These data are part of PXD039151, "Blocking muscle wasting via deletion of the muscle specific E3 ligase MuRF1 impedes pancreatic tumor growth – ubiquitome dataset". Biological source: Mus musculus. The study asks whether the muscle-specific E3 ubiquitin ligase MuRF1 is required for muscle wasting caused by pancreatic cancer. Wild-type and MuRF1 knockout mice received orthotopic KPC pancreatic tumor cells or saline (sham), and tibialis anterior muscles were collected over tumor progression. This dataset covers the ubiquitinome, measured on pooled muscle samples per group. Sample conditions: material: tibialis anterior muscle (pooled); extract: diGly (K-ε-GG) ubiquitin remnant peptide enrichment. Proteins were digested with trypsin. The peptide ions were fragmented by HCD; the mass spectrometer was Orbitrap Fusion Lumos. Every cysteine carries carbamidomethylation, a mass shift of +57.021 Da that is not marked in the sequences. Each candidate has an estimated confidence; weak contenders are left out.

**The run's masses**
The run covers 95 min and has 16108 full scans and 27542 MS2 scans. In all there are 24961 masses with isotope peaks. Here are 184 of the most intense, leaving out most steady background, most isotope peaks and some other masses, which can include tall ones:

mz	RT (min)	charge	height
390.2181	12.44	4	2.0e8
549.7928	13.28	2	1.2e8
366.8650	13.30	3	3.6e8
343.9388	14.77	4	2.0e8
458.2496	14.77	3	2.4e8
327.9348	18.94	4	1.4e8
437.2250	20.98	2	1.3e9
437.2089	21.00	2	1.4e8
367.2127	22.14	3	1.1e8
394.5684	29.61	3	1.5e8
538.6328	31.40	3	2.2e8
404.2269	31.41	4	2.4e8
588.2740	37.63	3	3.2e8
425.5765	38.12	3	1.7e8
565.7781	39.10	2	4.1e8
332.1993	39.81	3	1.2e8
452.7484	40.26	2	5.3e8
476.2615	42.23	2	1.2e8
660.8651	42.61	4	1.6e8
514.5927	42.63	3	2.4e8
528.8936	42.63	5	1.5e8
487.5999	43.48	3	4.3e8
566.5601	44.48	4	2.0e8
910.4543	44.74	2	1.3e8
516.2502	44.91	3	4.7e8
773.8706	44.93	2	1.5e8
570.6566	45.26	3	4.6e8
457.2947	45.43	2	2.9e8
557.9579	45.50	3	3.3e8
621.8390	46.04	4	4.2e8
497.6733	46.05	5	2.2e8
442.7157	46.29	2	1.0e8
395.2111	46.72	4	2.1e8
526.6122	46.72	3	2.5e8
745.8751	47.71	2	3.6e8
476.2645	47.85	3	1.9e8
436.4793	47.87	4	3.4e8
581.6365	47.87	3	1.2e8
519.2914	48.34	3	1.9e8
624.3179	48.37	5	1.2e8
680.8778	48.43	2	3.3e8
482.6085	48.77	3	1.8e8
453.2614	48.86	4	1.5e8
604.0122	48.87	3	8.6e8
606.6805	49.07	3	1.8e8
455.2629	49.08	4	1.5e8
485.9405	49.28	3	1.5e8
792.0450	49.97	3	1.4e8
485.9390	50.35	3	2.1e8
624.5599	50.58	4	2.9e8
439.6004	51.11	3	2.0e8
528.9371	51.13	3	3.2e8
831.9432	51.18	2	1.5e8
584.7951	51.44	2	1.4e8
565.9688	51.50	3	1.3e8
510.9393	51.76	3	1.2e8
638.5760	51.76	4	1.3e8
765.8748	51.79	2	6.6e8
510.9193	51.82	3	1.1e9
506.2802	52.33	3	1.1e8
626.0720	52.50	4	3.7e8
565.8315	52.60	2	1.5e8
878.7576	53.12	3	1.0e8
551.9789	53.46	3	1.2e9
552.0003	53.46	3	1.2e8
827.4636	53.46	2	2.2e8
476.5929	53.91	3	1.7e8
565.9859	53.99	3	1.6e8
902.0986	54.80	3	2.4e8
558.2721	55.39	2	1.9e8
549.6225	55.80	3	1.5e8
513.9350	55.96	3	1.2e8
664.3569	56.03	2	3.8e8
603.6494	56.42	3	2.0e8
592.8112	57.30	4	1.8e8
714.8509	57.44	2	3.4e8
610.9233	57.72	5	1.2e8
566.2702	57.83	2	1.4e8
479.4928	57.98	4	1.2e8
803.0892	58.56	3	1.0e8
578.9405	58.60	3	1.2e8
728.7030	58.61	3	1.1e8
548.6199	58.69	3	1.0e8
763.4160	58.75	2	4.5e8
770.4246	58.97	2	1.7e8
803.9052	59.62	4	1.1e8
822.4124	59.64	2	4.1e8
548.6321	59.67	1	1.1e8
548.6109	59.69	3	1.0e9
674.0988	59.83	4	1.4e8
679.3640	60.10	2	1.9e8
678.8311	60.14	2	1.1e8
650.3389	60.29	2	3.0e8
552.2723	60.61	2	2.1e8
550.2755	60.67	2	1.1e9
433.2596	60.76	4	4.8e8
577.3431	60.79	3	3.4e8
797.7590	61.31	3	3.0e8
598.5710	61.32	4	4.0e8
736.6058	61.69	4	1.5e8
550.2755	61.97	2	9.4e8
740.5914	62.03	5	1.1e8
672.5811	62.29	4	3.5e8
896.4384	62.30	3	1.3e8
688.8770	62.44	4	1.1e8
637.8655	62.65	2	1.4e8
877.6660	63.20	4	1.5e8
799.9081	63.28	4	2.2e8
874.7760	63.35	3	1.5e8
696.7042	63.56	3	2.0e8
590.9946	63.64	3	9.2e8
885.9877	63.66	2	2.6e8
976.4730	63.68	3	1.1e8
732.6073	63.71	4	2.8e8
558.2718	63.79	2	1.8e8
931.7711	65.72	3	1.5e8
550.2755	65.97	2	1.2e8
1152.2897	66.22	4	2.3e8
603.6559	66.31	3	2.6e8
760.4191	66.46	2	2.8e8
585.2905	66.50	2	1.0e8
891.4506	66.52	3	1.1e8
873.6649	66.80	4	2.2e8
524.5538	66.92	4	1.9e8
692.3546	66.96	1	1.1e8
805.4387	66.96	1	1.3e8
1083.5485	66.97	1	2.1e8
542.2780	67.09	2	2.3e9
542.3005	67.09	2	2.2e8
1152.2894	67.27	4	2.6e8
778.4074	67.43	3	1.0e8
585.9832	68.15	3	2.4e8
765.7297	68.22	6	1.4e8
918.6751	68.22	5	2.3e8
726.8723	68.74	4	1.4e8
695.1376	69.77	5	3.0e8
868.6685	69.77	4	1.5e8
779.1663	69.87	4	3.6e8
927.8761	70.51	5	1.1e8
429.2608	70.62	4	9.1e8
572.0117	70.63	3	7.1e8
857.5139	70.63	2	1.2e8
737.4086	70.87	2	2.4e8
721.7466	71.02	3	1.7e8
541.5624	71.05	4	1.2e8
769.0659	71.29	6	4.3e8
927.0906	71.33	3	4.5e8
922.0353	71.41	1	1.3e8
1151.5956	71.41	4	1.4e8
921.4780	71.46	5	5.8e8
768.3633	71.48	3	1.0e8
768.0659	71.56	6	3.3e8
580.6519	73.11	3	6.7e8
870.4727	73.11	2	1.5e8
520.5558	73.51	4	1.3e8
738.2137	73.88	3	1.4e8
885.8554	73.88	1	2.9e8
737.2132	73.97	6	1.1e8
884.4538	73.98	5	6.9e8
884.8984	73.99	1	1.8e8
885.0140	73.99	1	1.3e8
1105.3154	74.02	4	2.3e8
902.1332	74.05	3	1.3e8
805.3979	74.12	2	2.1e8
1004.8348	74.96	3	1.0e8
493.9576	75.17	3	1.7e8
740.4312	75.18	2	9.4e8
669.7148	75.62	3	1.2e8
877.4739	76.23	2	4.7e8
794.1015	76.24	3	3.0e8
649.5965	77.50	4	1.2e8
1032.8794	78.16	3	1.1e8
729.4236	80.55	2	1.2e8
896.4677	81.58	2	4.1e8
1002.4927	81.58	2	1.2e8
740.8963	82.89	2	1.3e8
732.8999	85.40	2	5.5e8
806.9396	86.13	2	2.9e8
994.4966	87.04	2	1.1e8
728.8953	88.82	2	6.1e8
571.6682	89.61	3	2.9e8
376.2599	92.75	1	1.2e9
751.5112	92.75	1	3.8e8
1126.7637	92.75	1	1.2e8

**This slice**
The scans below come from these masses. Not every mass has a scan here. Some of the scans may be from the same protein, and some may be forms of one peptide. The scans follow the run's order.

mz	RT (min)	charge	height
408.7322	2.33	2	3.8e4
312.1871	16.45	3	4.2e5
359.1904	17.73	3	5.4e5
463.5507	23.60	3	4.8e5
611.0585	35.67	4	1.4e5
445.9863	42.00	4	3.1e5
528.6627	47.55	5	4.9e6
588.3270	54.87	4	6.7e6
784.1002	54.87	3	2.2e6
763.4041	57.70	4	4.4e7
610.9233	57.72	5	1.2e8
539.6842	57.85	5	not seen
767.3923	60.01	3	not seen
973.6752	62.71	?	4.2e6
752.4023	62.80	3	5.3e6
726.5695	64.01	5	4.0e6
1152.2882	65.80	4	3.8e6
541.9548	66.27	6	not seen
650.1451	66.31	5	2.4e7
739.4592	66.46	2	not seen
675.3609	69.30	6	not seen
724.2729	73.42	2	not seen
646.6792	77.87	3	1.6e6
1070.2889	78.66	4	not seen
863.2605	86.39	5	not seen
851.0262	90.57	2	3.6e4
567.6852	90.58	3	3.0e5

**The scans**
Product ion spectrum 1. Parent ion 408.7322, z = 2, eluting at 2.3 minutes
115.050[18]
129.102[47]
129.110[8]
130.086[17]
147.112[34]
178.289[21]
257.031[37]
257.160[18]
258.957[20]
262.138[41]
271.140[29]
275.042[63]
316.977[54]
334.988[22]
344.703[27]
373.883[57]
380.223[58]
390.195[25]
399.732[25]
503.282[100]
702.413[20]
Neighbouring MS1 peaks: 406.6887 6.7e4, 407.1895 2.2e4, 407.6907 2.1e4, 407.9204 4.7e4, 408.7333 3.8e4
Interpreted peaks: -
Possible identities: no reliable match

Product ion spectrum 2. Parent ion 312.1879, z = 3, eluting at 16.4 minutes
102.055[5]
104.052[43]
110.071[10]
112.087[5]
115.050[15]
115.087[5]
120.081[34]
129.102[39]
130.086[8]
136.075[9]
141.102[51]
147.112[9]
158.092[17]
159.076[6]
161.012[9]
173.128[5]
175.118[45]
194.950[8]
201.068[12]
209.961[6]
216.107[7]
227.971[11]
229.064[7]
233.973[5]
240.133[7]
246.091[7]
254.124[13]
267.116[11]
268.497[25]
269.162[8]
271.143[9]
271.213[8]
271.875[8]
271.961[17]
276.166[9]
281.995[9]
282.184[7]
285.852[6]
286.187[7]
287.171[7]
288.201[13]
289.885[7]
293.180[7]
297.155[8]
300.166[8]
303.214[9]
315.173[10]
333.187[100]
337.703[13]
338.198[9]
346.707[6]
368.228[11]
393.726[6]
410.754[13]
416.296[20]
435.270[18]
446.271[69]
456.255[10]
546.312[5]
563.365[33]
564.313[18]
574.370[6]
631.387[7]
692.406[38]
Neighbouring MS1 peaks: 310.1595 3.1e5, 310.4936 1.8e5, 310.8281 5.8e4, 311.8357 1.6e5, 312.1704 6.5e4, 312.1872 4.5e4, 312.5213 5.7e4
Interpreted peaks: 147.112 [y1], 563.365 [y4], 282.184 [y4^2+], 692.406 [y5], 346.707 [y5^2+], 410.754 [y6^2+], 129.102 [y1-H2O], 130.086 [y1-NH3], 337.703 [y5-H2O^2+], 102.055 [Imm-E], 112.087 [Imm-R-NH3], 120.081 [Imm-F]
Possible identities: {"NKELRFK": "65%"}

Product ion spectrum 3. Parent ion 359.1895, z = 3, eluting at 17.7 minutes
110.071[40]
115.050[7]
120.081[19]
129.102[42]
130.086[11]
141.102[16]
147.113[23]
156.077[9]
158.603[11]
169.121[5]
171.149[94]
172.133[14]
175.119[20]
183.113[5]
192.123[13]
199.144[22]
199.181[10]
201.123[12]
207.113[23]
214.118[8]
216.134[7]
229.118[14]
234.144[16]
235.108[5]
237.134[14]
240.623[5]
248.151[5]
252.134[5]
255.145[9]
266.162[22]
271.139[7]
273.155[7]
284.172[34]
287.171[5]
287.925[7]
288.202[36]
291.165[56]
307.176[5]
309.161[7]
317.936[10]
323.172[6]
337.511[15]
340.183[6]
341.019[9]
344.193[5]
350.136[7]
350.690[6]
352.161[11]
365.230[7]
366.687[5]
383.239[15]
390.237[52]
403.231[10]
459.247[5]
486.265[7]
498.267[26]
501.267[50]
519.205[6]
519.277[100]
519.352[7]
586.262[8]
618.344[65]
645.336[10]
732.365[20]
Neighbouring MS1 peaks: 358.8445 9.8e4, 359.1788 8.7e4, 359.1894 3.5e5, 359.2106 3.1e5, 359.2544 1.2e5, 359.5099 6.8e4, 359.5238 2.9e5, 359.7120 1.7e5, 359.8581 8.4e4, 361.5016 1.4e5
Interpreted peaks: 147.113 [y1], 284.172 [y2], 383.239 [y3], 192.123 [y3^2+], 498.267 [y4], 645.336 [y5], 323.172 [y5^2+], 732.365 [y6], 366.687 [y6^2+], 344.193 [b2], 129.102 [y1-H2O], 130.086 [y1-NH3], 266.162 [y2-H2O], 365.230 [y3-H2O], 207.113 [b3-H2O^2+], 403.231 [a3], 350.136 [int(SFD)], 352.161 [int(DVH)], 110.071 [Imm-H], 120.081 [Imm-F]
Possible identities: {"TK[GG]SFDVHK": "99%"}
Likely interfering peptide: VVEVGSK (2+, m/z 359.21): 199.144 [b2], 234.144 [y2], 291.165 [y3], 390.237 [y4], 519.277 [y5], 618.344 [y6]

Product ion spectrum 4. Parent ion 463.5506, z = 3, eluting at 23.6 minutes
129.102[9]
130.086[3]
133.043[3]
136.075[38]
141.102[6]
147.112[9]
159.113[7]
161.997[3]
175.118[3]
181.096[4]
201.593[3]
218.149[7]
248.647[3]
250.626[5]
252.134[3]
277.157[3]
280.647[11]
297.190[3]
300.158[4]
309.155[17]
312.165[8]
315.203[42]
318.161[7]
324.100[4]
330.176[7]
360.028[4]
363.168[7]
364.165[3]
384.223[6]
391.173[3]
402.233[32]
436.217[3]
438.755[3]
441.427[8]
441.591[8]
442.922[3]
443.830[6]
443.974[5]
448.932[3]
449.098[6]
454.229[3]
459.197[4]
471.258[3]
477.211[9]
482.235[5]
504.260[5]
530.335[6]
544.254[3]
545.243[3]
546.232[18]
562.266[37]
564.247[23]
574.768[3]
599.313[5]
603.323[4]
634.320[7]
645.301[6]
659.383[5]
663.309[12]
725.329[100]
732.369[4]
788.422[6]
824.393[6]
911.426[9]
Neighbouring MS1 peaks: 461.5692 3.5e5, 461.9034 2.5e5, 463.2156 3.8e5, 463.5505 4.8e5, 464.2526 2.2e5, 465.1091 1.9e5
Interpreted peaks: -
Possible identities: no peptide assigned

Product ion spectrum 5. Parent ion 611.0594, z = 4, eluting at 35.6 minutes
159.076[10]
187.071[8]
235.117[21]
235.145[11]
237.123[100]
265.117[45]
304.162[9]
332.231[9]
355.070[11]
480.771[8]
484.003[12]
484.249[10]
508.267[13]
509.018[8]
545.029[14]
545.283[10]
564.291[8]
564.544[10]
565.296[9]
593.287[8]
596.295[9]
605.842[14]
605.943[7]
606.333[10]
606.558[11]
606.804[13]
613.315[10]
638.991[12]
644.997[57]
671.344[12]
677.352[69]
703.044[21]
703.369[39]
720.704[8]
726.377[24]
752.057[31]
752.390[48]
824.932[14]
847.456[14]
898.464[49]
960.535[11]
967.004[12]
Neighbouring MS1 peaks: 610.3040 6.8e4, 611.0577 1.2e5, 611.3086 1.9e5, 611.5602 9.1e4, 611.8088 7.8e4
Interpreted peaks: 605.842 [y11^2+], 824.932 [y15^2+], 898.464 [y16^2+], 967.004 [y17^2+], 644.997 [y17^3+], 677.352 [y18^3+], 508.267 [y18^4+], 726.377 [y19^3+], 545.029 [y19^4+], 265.117 [b2], 237.123 [a2], 606.558 [parent-H2O^4+], 606.804 [parent-NH3^4+], 159.076 [int(SA)], 545.283 [y19^4+ isotope]
Possible identities: {"TYFPHFDVSHGSAQVKGHGKK[GG]": "65%", "TYFPHFDVSHGSAQVK[GG]GHGKK": "20%", "TYFPHFDVSHGSAQVKGHGK[GG]K": "5%"}

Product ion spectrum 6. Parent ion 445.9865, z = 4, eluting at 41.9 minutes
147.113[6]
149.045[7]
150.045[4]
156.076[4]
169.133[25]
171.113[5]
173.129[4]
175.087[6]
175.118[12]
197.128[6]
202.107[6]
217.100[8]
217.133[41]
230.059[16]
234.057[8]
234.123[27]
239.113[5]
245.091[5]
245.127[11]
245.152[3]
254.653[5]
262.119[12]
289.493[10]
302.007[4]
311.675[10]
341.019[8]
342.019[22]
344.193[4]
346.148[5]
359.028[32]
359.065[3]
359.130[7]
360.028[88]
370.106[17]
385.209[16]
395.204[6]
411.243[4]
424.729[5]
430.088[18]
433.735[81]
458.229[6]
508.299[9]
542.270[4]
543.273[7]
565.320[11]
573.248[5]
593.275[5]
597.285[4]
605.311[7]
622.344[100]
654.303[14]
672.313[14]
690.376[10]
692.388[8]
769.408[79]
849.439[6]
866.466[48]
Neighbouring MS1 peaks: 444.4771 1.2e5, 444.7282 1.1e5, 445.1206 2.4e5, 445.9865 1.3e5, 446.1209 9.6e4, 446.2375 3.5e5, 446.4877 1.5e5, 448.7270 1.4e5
Interpreted peaks: 175.118 [y1], 411.243 [y3], 508.299 [y4], 254.653 [y4^2+], 565.320 [y5], 622.344 [y6], 311.675 [y6^2+], 769.408 [y7], 385.209 [y7^2+], 866.466 [y8], 433.735 [y8^2+], 289.493 [y8^3+], 262.119 [b2], 605.311 [y6-NH3], 849.439 [y8-NH3], 245.091 [b2-NH3], 359.130 [b3-NH3], 234.123 [a2], 169.133 [int(PV-CO)], 197.128 [int(PV)], 217.133 [int(PF-CO)], 245.127 [int(PF)], 344.193 [int(K[GG]T)]
Possible identities: {"NFNK[GG]TPVPFGGPHVR": "99%"}

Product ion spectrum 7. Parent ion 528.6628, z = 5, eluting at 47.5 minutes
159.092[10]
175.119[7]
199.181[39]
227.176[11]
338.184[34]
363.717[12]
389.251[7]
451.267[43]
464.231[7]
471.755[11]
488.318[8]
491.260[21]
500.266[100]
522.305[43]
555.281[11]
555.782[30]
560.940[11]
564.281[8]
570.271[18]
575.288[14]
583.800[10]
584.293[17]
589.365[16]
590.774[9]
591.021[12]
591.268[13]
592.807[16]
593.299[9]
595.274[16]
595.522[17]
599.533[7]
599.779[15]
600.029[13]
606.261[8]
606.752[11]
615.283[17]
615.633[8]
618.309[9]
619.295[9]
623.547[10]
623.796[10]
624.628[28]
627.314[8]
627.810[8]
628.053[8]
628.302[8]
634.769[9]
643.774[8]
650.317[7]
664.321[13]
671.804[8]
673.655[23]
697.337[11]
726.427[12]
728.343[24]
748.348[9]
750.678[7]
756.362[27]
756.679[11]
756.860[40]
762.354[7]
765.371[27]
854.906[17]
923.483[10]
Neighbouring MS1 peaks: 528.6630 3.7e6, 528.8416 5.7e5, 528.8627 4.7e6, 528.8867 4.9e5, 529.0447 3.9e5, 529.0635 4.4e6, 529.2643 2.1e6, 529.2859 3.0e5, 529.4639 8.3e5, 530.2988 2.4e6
Interpreted peaks: 389.251 [y3], 488.318 [y4], 589.365 [y5], 726.427 [y6], 363.717 [y6^2+], 471.755 [y8^2+], 500.266 [y9^2+], 592.807 [y11^2+], 650.317 [y12^2+], 762.354 [y20^3+], 227.176 [b2], 923.483 [b7], 583.800 [b9^2+], 627.314 [b10^2+], 728.343 [b12^2+], 756.860 [b13^2+], 491.260 [y9-H2O^2+], 555.782 [y10-NH3^2+], 584.293 [y11-NH3^2+], 575.288 [b9-NH3^2+], 618.309 [b10-H2O^2+], 748.348 [b13-NH3^2+], 199.181 [a2], 338.184 [int(HTV)], 159.092 [Imm-W]
Possible identities: {"LIQFHFHWGSSDGQGSEHTVNKK": "99%"}

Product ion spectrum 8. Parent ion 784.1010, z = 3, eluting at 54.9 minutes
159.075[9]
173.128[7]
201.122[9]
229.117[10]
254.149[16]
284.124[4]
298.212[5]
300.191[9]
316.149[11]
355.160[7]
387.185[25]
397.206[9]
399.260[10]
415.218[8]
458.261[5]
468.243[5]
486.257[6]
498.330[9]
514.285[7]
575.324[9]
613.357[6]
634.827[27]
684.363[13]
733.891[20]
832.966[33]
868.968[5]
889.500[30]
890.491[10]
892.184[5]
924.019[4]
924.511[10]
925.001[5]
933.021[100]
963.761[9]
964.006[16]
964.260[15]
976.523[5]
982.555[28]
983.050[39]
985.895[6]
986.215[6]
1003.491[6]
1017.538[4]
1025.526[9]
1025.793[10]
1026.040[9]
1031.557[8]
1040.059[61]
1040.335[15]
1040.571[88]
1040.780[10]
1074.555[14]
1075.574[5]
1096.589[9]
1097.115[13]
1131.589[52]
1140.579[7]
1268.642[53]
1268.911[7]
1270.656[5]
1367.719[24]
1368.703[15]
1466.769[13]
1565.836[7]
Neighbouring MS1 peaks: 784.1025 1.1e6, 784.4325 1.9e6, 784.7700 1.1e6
Interpreted peaks: 575.324 [y5], 889.500 [y8], 1017.538 [y10], 1074.555 [y11], 1131.589 [y12], 1268.642 [y13], 634.827 [y13^2+], 1367.719 [y14], 684.363 [y14^2+], 1466.769 [y15], 733.891 [y15^2+], 1565.836 [y16], 832.966 [y17^2+], 933.021 [y19^2+], 982.555 [y20^2+], 1040.059 [y21^2+], 1096.589 [y22^2+], 159.075 [b2], 387.185 [b4], 486.257 [b5], 924.019 [y19-H2O^2+], 924.511 [y19-NH3^2+], 1031.557 [y21-NH3^2+], 254.149 [b3-H2O], 468.243 [b5-H2O], 458.261 [a5], 173.128 [int(SI-CO)], 201.122 [int(SI)], 229.117 [int(ID)], 298.212 [int(VVV)], 300.191 [int(VSL)], 316.149 [int(SID)], 399.260 [int(VSLV)], 415.218 [int(SIDV)], 983.050 [y20^2+ isotope]
Possible identities: {"ASIDVSLVVVVHGGGASNISANRK": "99%"}

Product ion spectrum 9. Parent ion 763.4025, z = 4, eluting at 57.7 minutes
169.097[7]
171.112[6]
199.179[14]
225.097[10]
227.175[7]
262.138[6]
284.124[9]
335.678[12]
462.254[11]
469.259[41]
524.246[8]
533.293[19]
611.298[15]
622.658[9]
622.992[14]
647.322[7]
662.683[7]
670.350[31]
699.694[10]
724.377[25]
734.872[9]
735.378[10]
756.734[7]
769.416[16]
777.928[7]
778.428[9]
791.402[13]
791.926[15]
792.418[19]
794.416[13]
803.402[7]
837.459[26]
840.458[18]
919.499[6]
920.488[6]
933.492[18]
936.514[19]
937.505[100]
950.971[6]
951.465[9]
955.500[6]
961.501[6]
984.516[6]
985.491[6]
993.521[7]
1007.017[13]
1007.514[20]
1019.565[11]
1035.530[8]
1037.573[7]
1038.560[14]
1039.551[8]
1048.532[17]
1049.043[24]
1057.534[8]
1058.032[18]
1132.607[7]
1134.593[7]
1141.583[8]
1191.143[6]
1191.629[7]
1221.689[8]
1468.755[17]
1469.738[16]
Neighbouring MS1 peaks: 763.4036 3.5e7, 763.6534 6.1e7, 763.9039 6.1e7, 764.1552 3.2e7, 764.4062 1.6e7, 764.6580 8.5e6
Interpreted peaks: 262.138 [y2], 462.254 [y4], 533.293 [y5], 670.350 [y6], 335.678 [y6^2+], 769.416 [y7], 840.458 [y8], 937.505 [y9], 469.259 [y9^2+], 1038.560 [y10], 1468.755 [y14], 734.872 [y14^2+], 803.402 [y15^2+], 950.971 [y18^2+], 1007.514 [y19^2+], 1058.032 [y20^2+], 227.175 [b2], 611.298 [b5], 724.377 [b6], 837.459 [b7], 1037.573 [b9], 1221.689 [b11], 791.926 [b14^2+], 933.492 [b17^2+], 622.658 [b17^3+], 1007.017 [b18^2+], 1057.534 [b19^2+], 1141.583 [b21^2+], 794.416 [b22^3+], 919.499 [y9-H2O], 920.488 [y9-NH3], 1049.043 [y20-H2O^2+], 1019.565 [b9-H2O], 1048.532 [b19-H2O^2+], 199.179 [a2], 169.097 [int(PA)], 171.112 [int(AV)], 225.097 [int(SH)], 284.124 [int(PAD)], 622.992 [b17^3+ isotope], 735.378 [y14^2+ isotope], 951.465 [y18^2+ isotope]
Possible identities: {"LLSHCLLVTLASHHPADFTPAVHASLDK": "99%"}

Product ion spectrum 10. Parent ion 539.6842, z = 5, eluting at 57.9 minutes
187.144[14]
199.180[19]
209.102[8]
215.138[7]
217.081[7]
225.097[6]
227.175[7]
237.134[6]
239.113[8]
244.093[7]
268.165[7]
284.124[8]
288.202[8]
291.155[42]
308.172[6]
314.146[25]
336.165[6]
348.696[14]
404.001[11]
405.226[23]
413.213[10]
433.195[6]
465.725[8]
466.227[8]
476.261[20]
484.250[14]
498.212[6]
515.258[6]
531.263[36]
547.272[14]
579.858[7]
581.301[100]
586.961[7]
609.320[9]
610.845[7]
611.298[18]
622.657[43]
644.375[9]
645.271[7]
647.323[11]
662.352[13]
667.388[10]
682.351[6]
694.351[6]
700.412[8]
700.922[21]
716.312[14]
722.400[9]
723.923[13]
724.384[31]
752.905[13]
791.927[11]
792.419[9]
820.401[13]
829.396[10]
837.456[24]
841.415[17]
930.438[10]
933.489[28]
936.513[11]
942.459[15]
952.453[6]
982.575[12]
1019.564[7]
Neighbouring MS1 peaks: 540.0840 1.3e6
Against scan 9, this peptide measures about 356.20 Da lighter. Recurring here: scan 9's b2, b5, b6, b7, b14^2+, b17^2+ and b17^3+. Moved by the same mass, divided by the ion's charge: that scan's y6 to 314.146 (y3 here), y7 to 413.213 (y4 here), y8 to 484.250 (y5 here), y9 to 581.301 (y6 here), y9^2+ to 291.155 (y6^2+ here).
Interpreted peaks: 314.146 [y3], 413.213 [y4], 484.250 [y5], 581.301 [y6], 291.155 [y6^2+], 682.351 [y7], 829.396 [y16^2+], 586.961 [y17^3+], 227.175 [b2], 611.298 [b5], 724.384 [b6], 837.456 [b7], 791.927 [b14^2+], 933.489 [b17^2+], 622.657 [b17^3+], 820.401 [y16-H2O^2+], 1019.564 [b9-H2O], 199.180 [a2], 187.144 [int(TL-CO)], 209.102 [int(HA)], 215.138 [int(TL)], 225.097 [int(SH)], 237.134 [int(VH)], 268.165 [int(PAV)], 284.124 [int(PAD)], 308.172 [int(AVH)], 405.226 [int(PAVH)], 433.195 [int(ASHH)], 476.261 [int(PAVHA)], 498.212 [int(LSHC)]
Possible identities: {"LLSHCLLVTLASHHPADFTPAVHAS": "99%"}

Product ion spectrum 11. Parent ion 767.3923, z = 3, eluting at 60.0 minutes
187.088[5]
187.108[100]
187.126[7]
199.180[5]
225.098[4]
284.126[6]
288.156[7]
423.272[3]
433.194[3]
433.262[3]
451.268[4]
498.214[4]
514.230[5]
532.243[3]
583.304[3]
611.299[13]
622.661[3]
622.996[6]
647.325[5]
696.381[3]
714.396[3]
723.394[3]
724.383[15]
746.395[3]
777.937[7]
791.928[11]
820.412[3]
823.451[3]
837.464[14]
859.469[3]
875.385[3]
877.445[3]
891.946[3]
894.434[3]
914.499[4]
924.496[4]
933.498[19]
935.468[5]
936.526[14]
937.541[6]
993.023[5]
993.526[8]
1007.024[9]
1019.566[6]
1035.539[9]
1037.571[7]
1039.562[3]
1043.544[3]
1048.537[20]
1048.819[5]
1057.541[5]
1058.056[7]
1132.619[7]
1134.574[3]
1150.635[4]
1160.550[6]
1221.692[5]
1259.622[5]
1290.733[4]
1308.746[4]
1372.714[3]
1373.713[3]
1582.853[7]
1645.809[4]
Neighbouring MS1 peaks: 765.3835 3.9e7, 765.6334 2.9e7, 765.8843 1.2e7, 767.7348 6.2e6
Against scan 10, this peptide measures about 394.23 Da lighter. Shared peaks include scan 10's b5, b6, b7, b14^2+ and b17^2+.
Interpreted peaks: 187.108 [y2], 288.156 [y3], 451.268 [b4], 611.299 [b5], 724.383 [b6], 837.464 [b7], 936.526 [b8], 1037.571 [b9], 1221.692 [b11], 1308.746 [b12], 723.394 [b13^2+], 1582.853 [b14], 791.928 [b14^2+], 933.498 [b17^2+], 1007.024 [b18^2+], 1057.541 [b19^2+], 532.243 [y5-H2O], 433.262 [b4-H2O], 1019.566 [b9-H2O], 1290.733 [b12-H2O], 714.396 [b13-H2O^2+], 924.496 [b17-H2O^2+], 1048.537 [b19-H2O^2+], 199.180 [a2], 423.272 [a4], 583.304 [a5], 696.381 [a6], 225.098 [int(SH)], 284.126 [int(PAD)], 433.194 [int(ASHH)], 498.214 [int(LSHC)]
Possible identities: {"LLSHCLLVTLASHHPADFTPA": "90%"}

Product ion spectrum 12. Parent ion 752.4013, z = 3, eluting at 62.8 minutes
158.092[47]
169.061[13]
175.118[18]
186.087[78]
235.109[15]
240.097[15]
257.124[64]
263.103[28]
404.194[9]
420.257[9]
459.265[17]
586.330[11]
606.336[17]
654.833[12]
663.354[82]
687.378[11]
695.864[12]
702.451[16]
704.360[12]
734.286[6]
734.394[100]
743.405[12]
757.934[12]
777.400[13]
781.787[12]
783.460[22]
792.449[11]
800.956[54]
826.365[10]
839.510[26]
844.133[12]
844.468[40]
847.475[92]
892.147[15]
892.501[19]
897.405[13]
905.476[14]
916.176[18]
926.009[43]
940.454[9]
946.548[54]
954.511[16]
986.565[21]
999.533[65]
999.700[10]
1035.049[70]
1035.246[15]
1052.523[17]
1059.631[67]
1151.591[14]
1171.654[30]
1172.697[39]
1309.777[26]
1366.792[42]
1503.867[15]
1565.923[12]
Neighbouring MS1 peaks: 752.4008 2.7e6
Interpreted peaks: -
Possible identities: no peptide assigned
Some peaks fit a peptide that may have been co-isolated: NAAFYSPHGHILVLAGFGNLR (3+, m/z 752.07): 175.118 [y1], 186.087 [b2], 257.124 [b3], 404.194 [b4], 459.265 [y4], 606.336 [y5], 663.354 [y6], 734.394 [y7], 847.475 [y8], 946.548 [y9], 1059.631 [y10], 1309.777 [y12], 1366.792 [y13]

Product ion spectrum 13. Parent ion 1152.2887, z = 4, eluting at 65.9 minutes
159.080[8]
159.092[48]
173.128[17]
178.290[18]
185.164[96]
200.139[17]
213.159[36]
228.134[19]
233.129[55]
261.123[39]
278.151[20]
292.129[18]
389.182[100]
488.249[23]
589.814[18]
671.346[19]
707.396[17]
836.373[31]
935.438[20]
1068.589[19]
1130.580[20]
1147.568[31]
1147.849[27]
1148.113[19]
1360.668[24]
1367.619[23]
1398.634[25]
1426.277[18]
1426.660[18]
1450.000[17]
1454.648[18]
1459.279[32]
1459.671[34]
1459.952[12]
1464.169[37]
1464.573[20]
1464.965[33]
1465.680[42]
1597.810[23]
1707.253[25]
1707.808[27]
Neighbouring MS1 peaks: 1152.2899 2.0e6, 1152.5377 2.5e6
Interpreted peaks: -
Possible identities: no reliable match

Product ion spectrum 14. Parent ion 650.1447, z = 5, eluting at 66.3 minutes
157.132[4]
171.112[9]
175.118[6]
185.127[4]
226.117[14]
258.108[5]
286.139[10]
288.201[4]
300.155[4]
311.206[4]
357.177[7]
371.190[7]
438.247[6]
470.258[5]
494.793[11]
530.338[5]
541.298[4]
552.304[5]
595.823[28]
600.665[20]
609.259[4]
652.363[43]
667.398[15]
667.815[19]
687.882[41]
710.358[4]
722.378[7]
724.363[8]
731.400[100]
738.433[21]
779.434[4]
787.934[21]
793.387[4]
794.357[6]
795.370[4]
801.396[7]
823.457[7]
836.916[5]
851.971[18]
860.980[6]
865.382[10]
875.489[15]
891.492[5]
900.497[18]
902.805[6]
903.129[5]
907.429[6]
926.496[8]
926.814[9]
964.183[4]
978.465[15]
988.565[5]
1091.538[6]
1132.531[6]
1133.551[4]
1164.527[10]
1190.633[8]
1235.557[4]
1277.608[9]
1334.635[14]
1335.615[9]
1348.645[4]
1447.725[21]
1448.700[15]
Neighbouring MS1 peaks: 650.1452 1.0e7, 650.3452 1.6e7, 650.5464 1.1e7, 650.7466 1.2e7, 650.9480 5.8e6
Interpreted peaks: 175.118 [y1], 288.201 [y2], 530.338 [y3], 667.398 [y4], 738.433 [y5], 875.489 [y6], 438.247 [y6^2+], 988.565 [y7], 494.793 [y7^2+], 552.304 [y8^2+], 1190.633 [y9], 595.823 [y9^2+], 652.363 [y10^2+], 687.882 [y11^2+], 731.400 [y12^2+], 787.934 [y13^2+], 823.457 [y14^2+], 851.971 [y15^2+], 900.497 [y16^2+], 600.665 [y16^3+], 902.805 [y25^3+], 926.496 [y26^3+], 964.183 [y27^3+], 171.112 [b2], 286.139 [b3], 357.177 [b4], 470.258 [b5], 541.298 [b6], 1334.635 [b14], 667.815 [b14^2+], 1447.725 [b15], 724.363 [b15^2+], 801.396 [b17^2+], 836.916 [b18^2+], 779.434 [y13-NH3^2+], 891.492 [y16-H2O^2+], 157.132 [int(AL-CO)], 185.127 [int(AL)], 226.117 [int(PGA)], 258.108 [int(ADA)], 300.155 [int(DAL)], 371.190 [int(ADAL)]
Possible identities: {"VADALANAAGHLDDLPGALSALSDLHAHK[GG]LR": "99%"}

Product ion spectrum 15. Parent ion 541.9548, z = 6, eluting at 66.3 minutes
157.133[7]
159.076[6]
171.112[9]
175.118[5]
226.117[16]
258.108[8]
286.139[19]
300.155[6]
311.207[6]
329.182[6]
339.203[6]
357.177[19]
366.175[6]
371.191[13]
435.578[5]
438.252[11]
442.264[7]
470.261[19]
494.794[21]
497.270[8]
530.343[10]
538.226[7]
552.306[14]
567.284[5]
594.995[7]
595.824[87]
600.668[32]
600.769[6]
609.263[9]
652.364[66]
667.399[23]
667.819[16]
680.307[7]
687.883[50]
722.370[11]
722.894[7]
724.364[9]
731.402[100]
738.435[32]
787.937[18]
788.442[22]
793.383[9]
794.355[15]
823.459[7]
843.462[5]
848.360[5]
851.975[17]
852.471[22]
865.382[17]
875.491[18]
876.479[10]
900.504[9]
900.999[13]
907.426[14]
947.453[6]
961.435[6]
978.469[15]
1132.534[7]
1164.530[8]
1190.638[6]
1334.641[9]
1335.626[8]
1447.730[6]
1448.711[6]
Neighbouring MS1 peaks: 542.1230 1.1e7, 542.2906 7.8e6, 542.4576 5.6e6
The same neutral mass as scan 14, in a different charge state and at about the same time. The peaks in common include that scan's y10^2+, y11^2+, y12^2+, y13^2+, y14^2+, y15^2+, y16^2+ and y16^3+.
Interpreted peaks: 175.118 [y1], 530.343 [y3], 667.399 [y4], 738.435 [y5], 875.491 [y6], 438.252 [y6^2+], 494.794 [y7^2+], 552.306 [y8^2+], 1190.638 [y9], 595.824 [y9^2+], 652.364 [y10^2+], 687.883 [y11^2+], 731.402 [y12^2+], 787.937 [y13^2+], 823.459 [y14^2+], 851.975 [y15^2+], 900.504 [y16^2+], 600.668 [y16^3+], 171.112 [b2], 286.139 [b3], 357.177 [b4], 470.261 [b5], 1334.641 [b14], 667.819 [b14^2+], 1447.730 [b15], 724.364 [b15^2+], 722.894 [y12-NH3^2+], 843.462 [y15-NH3^2+], 329.182 [a4], 442.264 [a5], 159.076 [int(SA)], 226.117 [int(PGA)], 258.108 [int(ADA)], 300.155 [int(DAL)], 339.203 [int(LPGA)], 366.175 [int(HLD)], 371.191 [int(ADAL)], 497.270 [int(PGALSA)], 788.442 [y13^2+ isotope], 852.471 [y15^2+ isotope], 900.999 [y16^2+ isotope]
Possible identities: {"VADALANAAGHLDDLPGALSALSDLHAHK[GG]LR": "99%"}

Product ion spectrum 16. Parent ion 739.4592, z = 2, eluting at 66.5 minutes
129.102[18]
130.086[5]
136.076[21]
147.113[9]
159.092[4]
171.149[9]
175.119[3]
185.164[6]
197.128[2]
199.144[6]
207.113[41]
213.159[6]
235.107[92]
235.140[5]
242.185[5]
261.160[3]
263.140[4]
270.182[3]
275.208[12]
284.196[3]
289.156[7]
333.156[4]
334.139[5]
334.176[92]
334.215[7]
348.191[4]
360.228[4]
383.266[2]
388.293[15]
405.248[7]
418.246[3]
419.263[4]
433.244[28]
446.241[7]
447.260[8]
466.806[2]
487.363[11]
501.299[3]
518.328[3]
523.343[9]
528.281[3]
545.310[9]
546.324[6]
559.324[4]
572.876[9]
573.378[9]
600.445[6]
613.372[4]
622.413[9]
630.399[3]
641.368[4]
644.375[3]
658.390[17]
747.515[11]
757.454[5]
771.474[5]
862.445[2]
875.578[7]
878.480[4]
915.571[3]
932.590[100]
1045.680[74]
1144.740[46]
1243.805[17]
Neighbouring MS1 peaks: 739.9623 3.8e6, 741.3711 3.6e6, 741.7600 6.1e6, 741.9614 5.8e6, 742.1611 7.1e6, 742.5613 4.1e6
Interpreted peaks: 147.113 [y1], 275.208 [y2], 388.293 [y3], 487.363 [y4], 600.445 [y5], 747.515 [y6], 875.578 [y7], 932.590 [y8], 466.806 [y8^2+], 1045.680 [y9], 523.343 [y9^2+], 1144.740 [y10], 572.876 [y10^2+], 1243.805 [y11], 622.413 [y11^2+], 235.107 [b2], 334.176 [b3], 433.244 [b4], 546.324 [b5], 878.480 [b8], 129.102 [y1-H2O], 130.086 [y1-NH3], 915.571 [y8-NH3], 207.113 [a2], 405.248 [a4], 171.149 [int(VV-CO)], 185.164 [int(VL-CO)], 199.144 [int(VV)], 213.159 [int(VL)], 242.185 [int(LK)], 261.160 [int(FL)], 263.140 [int(YV)], 270.182 [int(VLG)], 333.156 [int(GQF)], 360.228 [int(FLV)], 446.241 [int(LGQF)], 136.076 [Imm-Y], 573.378 [y10^2+ isotope]
Possible identities: {"AYVVLGQFLVLKK": "99%"}

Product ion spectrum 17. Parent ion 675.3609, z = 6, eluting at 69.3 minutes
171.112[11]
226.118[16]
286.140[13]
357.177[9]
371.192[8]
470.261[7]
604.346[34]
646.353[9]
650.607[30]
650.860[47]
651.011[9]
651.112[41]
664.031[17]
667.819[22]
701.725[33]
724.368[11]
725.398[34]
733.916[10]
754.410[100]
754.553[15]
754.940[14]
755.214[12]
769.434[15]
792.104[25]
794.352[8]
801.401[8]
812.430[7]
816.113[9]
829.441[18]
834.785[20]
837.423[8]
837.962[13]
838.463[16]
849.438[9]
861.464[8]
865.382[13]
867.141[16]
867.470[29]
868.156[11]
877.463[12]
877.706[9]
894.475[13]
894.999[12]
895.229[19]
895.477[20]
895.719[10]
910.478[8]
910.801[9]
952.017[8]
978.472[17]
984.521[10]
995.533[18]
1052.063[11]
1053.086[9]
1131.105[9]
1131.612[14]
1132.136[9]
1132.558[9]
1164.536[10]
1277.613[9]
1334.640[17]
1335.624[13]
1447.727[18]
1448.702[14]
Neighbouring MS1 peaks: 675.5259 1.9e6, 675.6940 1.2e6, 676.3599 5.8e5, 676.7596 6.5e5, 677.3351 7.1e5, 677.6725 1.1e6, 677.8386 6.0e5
Interpreted peaks: 604.346 [y5], 733.916 [y11^2+], 769.434 [y12^2+], 837.962 [y13^2+], 952.017 [y15^2+], 995.533 [y16^2+], 664.031 [y16^3+], 701.725 [y17^3+], 725.398 [y18^3+], 1131.105 [y19^2+], 754.410 [y19^3+], 792.104 [y20^3+], 834.785 [y22^3+], 867.141 [y23^3+], 171.112 [b2], 286.140 [b3], 357.177 [b4], 470.261 [b5], 1334.640 [b14], 667.819 [b14^2+], 1447.727 [b15], 724.368 [b15^2+], 801.401 [b17^2+], 829.441 [y13-NH3^2+], 226.118 [int(PGA)], 371.192 [int(ADAL)], 838.463 [y13^2+ isotope], 867.470 [y23^3+ isotope], 1131.612 [y19^2+ isotope]
Possible identities: {"VADALANAAGHLDDLPGALSALSDLHAHK[GG]LRVDPVNFK picked at isotope +1": "90%"}

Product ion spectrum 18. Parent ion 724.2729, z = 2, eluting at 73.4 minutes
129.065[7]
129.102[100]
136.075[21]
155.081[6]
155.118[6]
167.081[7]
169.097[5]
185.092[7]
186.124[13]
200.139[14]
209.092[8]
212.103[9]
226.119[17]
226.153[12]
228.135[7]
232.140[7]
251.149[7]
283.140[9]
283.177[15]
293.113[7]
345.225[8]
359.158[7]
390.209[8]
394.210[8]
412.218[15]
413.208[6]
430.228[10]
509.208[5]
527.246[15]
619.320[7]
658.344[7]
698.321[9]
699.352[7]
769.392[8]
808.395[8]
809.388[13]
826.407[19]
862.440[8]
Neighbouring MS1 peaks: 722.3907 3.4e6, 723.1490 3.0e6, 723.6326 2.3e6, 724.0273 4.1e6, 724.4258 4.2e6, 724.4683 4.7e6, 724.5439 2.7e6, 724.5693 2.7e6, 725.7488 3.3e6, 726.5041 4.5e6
Interpreted peaks: -
Possible identities: unassigned

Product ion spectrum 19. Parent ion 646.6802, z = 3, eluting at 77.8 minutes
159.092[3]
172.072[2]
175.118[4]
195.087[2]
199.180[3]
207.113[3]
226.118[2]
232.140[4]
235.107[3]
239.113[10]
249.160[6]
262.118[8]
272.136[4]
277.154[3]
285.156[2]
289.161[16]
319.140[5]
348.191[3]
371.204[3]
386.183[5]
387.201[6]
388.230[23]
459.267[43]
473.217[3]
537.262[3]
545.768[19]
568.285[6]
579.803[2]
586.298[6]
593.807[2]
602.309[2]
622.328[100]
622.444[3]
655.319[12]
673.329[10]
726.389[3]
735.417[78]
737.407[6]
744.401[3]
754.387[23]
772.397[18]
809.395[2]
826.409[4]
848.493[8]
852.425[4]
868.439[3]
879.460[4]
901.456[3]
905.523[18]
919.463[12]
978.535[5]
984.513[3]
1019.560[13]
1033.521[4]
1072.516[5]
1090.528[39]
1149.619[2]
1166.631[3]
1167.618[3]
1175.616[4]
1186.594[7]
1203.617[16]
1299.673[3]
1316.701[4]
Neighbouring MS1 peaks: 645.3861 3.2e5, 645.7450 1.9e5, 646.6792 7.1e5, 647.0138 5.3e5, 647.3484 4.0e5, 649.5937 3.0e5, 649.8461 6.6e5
Interpreted peaks: 175.118 [y1], 232.140 [y2], 289.161 [y3], 388.230 [y4], 459.267 [y5], 622.328 [y6], 735.417 [y7], 848.493 [y8], 905.523 [y9], 1019.560 [y10], 1166.631 [y11], 239.113 [b2], 386.183 [b3], 473.217 [b4], 586.298 [b5], 673.329 [b6], 772.397 [b7], 919.463 [b8], 1090.528 [b10], 545.768 [b10^2+], 1203.617 [b11], 602.309 [b11^2+], 1316.701 [b12], 272.136 [y3-NH3], 371.204 [y4-NH3], 568.285 [b5-H2O], 655.319 [b6-H2O], 754.387 [b7-H2O], 901.456 [b8-H2O], 1072.516 [b10-H2O], 537.262 [b10-NH3^2+], 1186.594 [b11-NH3], 1299.673 [b12-NH3], 744.401 [a7], 1175.616 [a11], 172.072 [int(NG)], 207.113 [int(FS-CO)], 235.107 [int(FS)], 249.160 [int(LY-CO)], 262.118 [int(FN)], 277.154 [int(LY)], 285.156 [int(NGL)], 319.140 [int(FNG)], 348.191 [int(FSL)]
Possible identities: {"THFSLSVFNGLLYAVGGR": "99%"}

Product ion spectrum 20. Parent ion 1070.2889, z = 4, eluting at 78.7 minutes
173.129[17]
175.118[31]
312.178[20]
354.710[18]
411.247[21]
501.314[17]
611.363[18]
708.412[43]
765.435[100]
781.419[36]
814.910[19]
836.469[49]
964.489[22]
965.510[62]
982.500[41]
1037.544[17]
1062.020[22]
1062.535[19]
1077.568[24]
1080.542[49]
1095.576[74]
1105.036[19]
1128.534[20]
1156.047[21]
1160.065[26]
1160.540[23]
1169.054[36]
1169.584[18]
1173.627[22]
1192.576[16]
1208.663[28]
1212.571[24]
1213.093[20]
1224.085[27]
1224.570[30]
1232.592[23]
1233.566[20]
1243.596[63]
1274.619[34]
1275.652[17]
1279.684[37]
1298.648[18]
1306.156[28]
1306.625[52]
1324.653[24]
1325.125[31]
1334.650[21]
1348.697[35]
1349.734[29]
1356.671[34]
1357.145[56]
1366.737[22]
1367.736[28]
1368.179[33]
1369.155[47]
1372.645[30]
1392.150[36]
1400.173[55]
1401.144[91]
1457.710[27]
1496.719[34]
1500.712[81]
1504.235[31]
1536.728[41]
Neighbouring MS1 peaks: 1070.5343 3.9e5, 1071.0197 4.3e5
Interpreted peaks: -
Possible identities: no peptide assigned

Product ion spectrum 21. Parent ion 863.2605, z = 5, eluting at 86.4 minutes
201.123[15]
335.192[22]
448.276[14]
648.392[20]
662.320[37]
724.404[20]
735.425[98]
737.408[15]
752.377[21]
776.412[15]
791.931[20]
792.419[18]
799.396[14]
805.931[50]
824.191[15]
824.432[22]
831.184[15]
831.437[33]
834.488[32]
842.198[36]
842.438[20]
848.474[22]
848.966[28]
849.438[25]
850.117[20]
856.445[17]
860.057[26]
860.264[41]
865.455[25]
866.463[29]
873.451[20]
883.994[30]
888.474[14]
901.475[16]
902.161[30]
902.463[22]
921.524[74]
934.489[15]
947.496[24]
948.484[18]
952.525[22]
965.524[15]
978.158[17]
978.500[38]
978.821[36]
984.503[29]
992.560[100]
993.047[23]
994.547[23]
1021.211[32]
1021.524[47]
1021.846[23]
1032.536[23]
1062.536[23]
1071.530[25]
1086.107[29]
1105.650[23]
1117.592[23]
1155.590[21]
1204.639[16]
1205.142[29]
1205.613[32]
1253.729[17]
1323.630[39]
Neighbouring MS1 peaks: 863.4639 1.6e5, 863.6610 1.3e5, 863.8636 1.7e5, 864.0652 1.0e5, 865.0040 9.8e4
Interpreted peaks: 335.192 [y3], 448.276 [y4], 648.392 [y6], 735.425 [y7], 834.488 [y8], 921.524 [y9], 992.560 [y10], 1105.650 [y11], 848.474 [y16^2+], 883.994 [y17^2+], 952.525 [y18^2+], 1086.107 [y21^2+], 724.404 [y21^3+], 901.475 [y26^3+], 752.377 [b6], 865.455 [b7], 737.408 [b13^2+], 805.931 [b14^2+], 947.496 [b17^2+], 1071.530 [b19^2+], 1155.590 [b21^2+], 1205.142 [b22^2+], 849.438 [b23^3+], 978.158 [b27^3+], 993.047 [y19-H2O^2+], 1062.536 [b19-H2O^2+], 201.123 [int(LS)], 978.500 [b27^3+ isotope]
Possible identities: {"[Formyl]-LLSHCLLVTLASHHPADFTPAVHASLDKFLASVSTVLTSK": "15%", "[Formyl]-LLSHCLLVTLASHHPADFTPAVHASLDKFIASVSTVLTSK": "15%"}

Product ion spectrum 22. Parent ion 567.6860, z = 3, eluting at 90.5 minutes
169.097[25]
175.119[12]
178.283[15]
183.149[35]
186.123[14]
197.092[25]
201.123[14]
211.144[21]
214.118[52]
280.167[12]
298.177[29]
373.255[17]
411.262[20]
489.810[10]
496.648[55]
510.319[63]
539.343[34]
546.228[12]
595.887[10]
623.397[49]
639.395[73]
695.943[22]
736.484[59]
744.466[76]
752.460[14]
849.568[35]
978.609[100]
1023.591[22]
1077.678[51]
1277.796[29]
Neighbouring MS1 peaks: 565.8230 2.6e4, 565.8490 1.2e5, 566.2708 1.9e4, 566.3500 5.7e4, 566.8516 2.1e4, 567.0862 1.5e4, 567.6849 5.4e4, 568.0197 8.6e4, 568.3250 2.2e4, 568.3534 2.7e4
Interpreted peaks: 175.119 [y1], 373.255 [y3], 510.319 [y4], 623.397 [y5], 736.484 [y6], 849.568 [y7], 978.609 [y8], 489.810 [y8^2+], 1077.678 [y9], 539.343 [y9^2+], 595.887 [y10^2+], 1277.796 [y11], 639.395 [y11^2+], 695.943 [y12^2+], 744.466 [y13^2+], 496.648 [y13^3+], 214.118 [b2], 197.092 [b2-NH3], 186.123 [a2], 183.149 [int(PL-CO)], 201.123 [int(LS)], 211.144 [int(PL)], 280.167 [int(PLS-H2O)], 298.177 [int(PLS)], 411.262 [int(PLSL)]
Possible identities: {"VNPLSLVEIILHVVR": "99%"}

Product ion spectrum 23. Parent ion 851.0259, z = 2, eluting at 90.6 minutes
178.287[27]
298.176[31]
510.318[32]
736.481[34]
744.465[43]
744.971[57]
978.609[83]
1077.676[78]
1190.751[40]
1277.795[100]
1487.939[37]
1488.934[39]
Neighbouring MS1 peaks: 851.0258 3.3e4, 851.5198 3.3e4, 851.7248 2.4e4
The same neutral mass as scan 22, at another charge and at about the same time. The peaks in common include that scan's y4, y6, y8, y9, y11 and y13^2+.
Interpreted peaks: 510.318 [y4], 736.481 [y6], 978.609 [y8], 1077.676 [y9], 1190.751 [y10], 1277.795 [y11], 1487.939 [y13], 744.465 [y13^2+], 298.176 [int(PLS)], 744.971 [y13^2+ isotope], 1488.934 [y13 isotope]
Possible identities: {"VNPLSLVEIILHVVR": "99%"}

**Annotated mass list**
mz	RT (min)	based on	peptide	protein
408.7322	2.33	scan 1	unknown	-
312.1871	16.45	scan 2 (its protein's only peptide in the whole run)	NKELRFK (uncertain)	Cacng4, if the peptide is right (rests on one peptide)
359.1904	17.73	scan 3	TK[GG]SFDVHK	Klhl31
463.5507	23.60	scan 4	unknown	-
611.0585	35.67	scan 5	TYFPHFDVSHGSAQVKGHGKK[GG] (site uncertain)	Hba (or a close relative)
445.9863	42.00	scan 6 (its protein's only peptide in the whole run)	NFNK[GG]TPVPFGGPHVR	Myoz3 (rests on one peptide)
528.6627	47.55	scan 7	LIQFHFHWGSSDGQGSEHTVNKK	Ca2
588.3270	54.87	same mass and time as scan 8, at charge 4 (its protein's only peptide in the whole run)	ASIDVSLVVVVHGGGASNISANRK	Asrgl1 (rests on one peptide)
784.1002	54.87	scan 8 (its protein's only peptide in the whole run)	ASIDVSLVVVVHGGGASNISANRK	Asrgl1 (rests on one peptide)
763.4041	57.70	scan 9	LLSHCLLVTLASHHPADFTPAVHASLDK	Hba (or a close relative)
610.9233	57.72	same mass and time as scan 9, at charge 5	LLSHCLLVTLASHHPADFTPAVHASLDK	Hba (or a close relative)
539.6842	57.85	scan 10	LLSHCLLVTLASHHPADFTPAVHAS	Hba (or a close relative)
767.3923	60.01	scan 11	LLSHCLLVTLASHHPADFTPA	Hba (or a close relative)
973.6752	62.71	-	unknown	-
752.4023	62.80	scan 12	unknown	-
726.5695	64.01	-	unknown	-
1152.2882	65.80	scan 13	unknown	-
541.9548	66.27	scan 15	VADALANAAGHLDDLPGALSALSDLHAHK[GG]LR	a variant or close relative of Hba
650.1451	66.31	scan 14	VADALANAAGHLDDLPGALSALSDLHAHK[GG]LR	a variant or close relative of Hba
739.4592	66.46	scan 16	AYVVLGQFLVLKK	Banf1
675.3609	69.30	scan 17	VADALANAAGHLDDLPGALSALSDLHAHK[GG]LRVDPVNFK picked at isotope +1	a variant or close relative of Hba
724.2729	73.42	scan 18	unknown	-
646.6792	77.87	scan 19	THFSLSVFNGLLYAVGGR	Klhl31
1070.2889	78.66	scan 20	unknown	-
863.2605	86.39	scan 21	[Formyl]-LLSHCLLVTLASHHPADFTPAVHASLDKFLASVSTVLTSK (only a guess)	Hba (or a close relative), if the peptide is right
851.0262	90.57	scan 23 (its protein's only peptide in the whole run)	VNPLSLVEIILHVVR	Psmd13 (rests on one peptide)
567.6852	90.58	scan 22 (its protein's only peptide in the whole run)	VNPLSLVEIILHVVR	Psmd13 (rests on one peptide)

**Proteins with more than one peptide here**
- Scans 3 and 19: 2 peptides of Kelch-like protein 31 (Klhl31, Q8BWA5). These scans cover residues 81-88 and 410-427 of its 634 residues.
- Scans 5, 9, 10, 11, 14, 15 and 17: 6 peptides of Hemoglobin subunit alpha (Hba, P01942) or of its close relatives. Scan 21 may belong here too.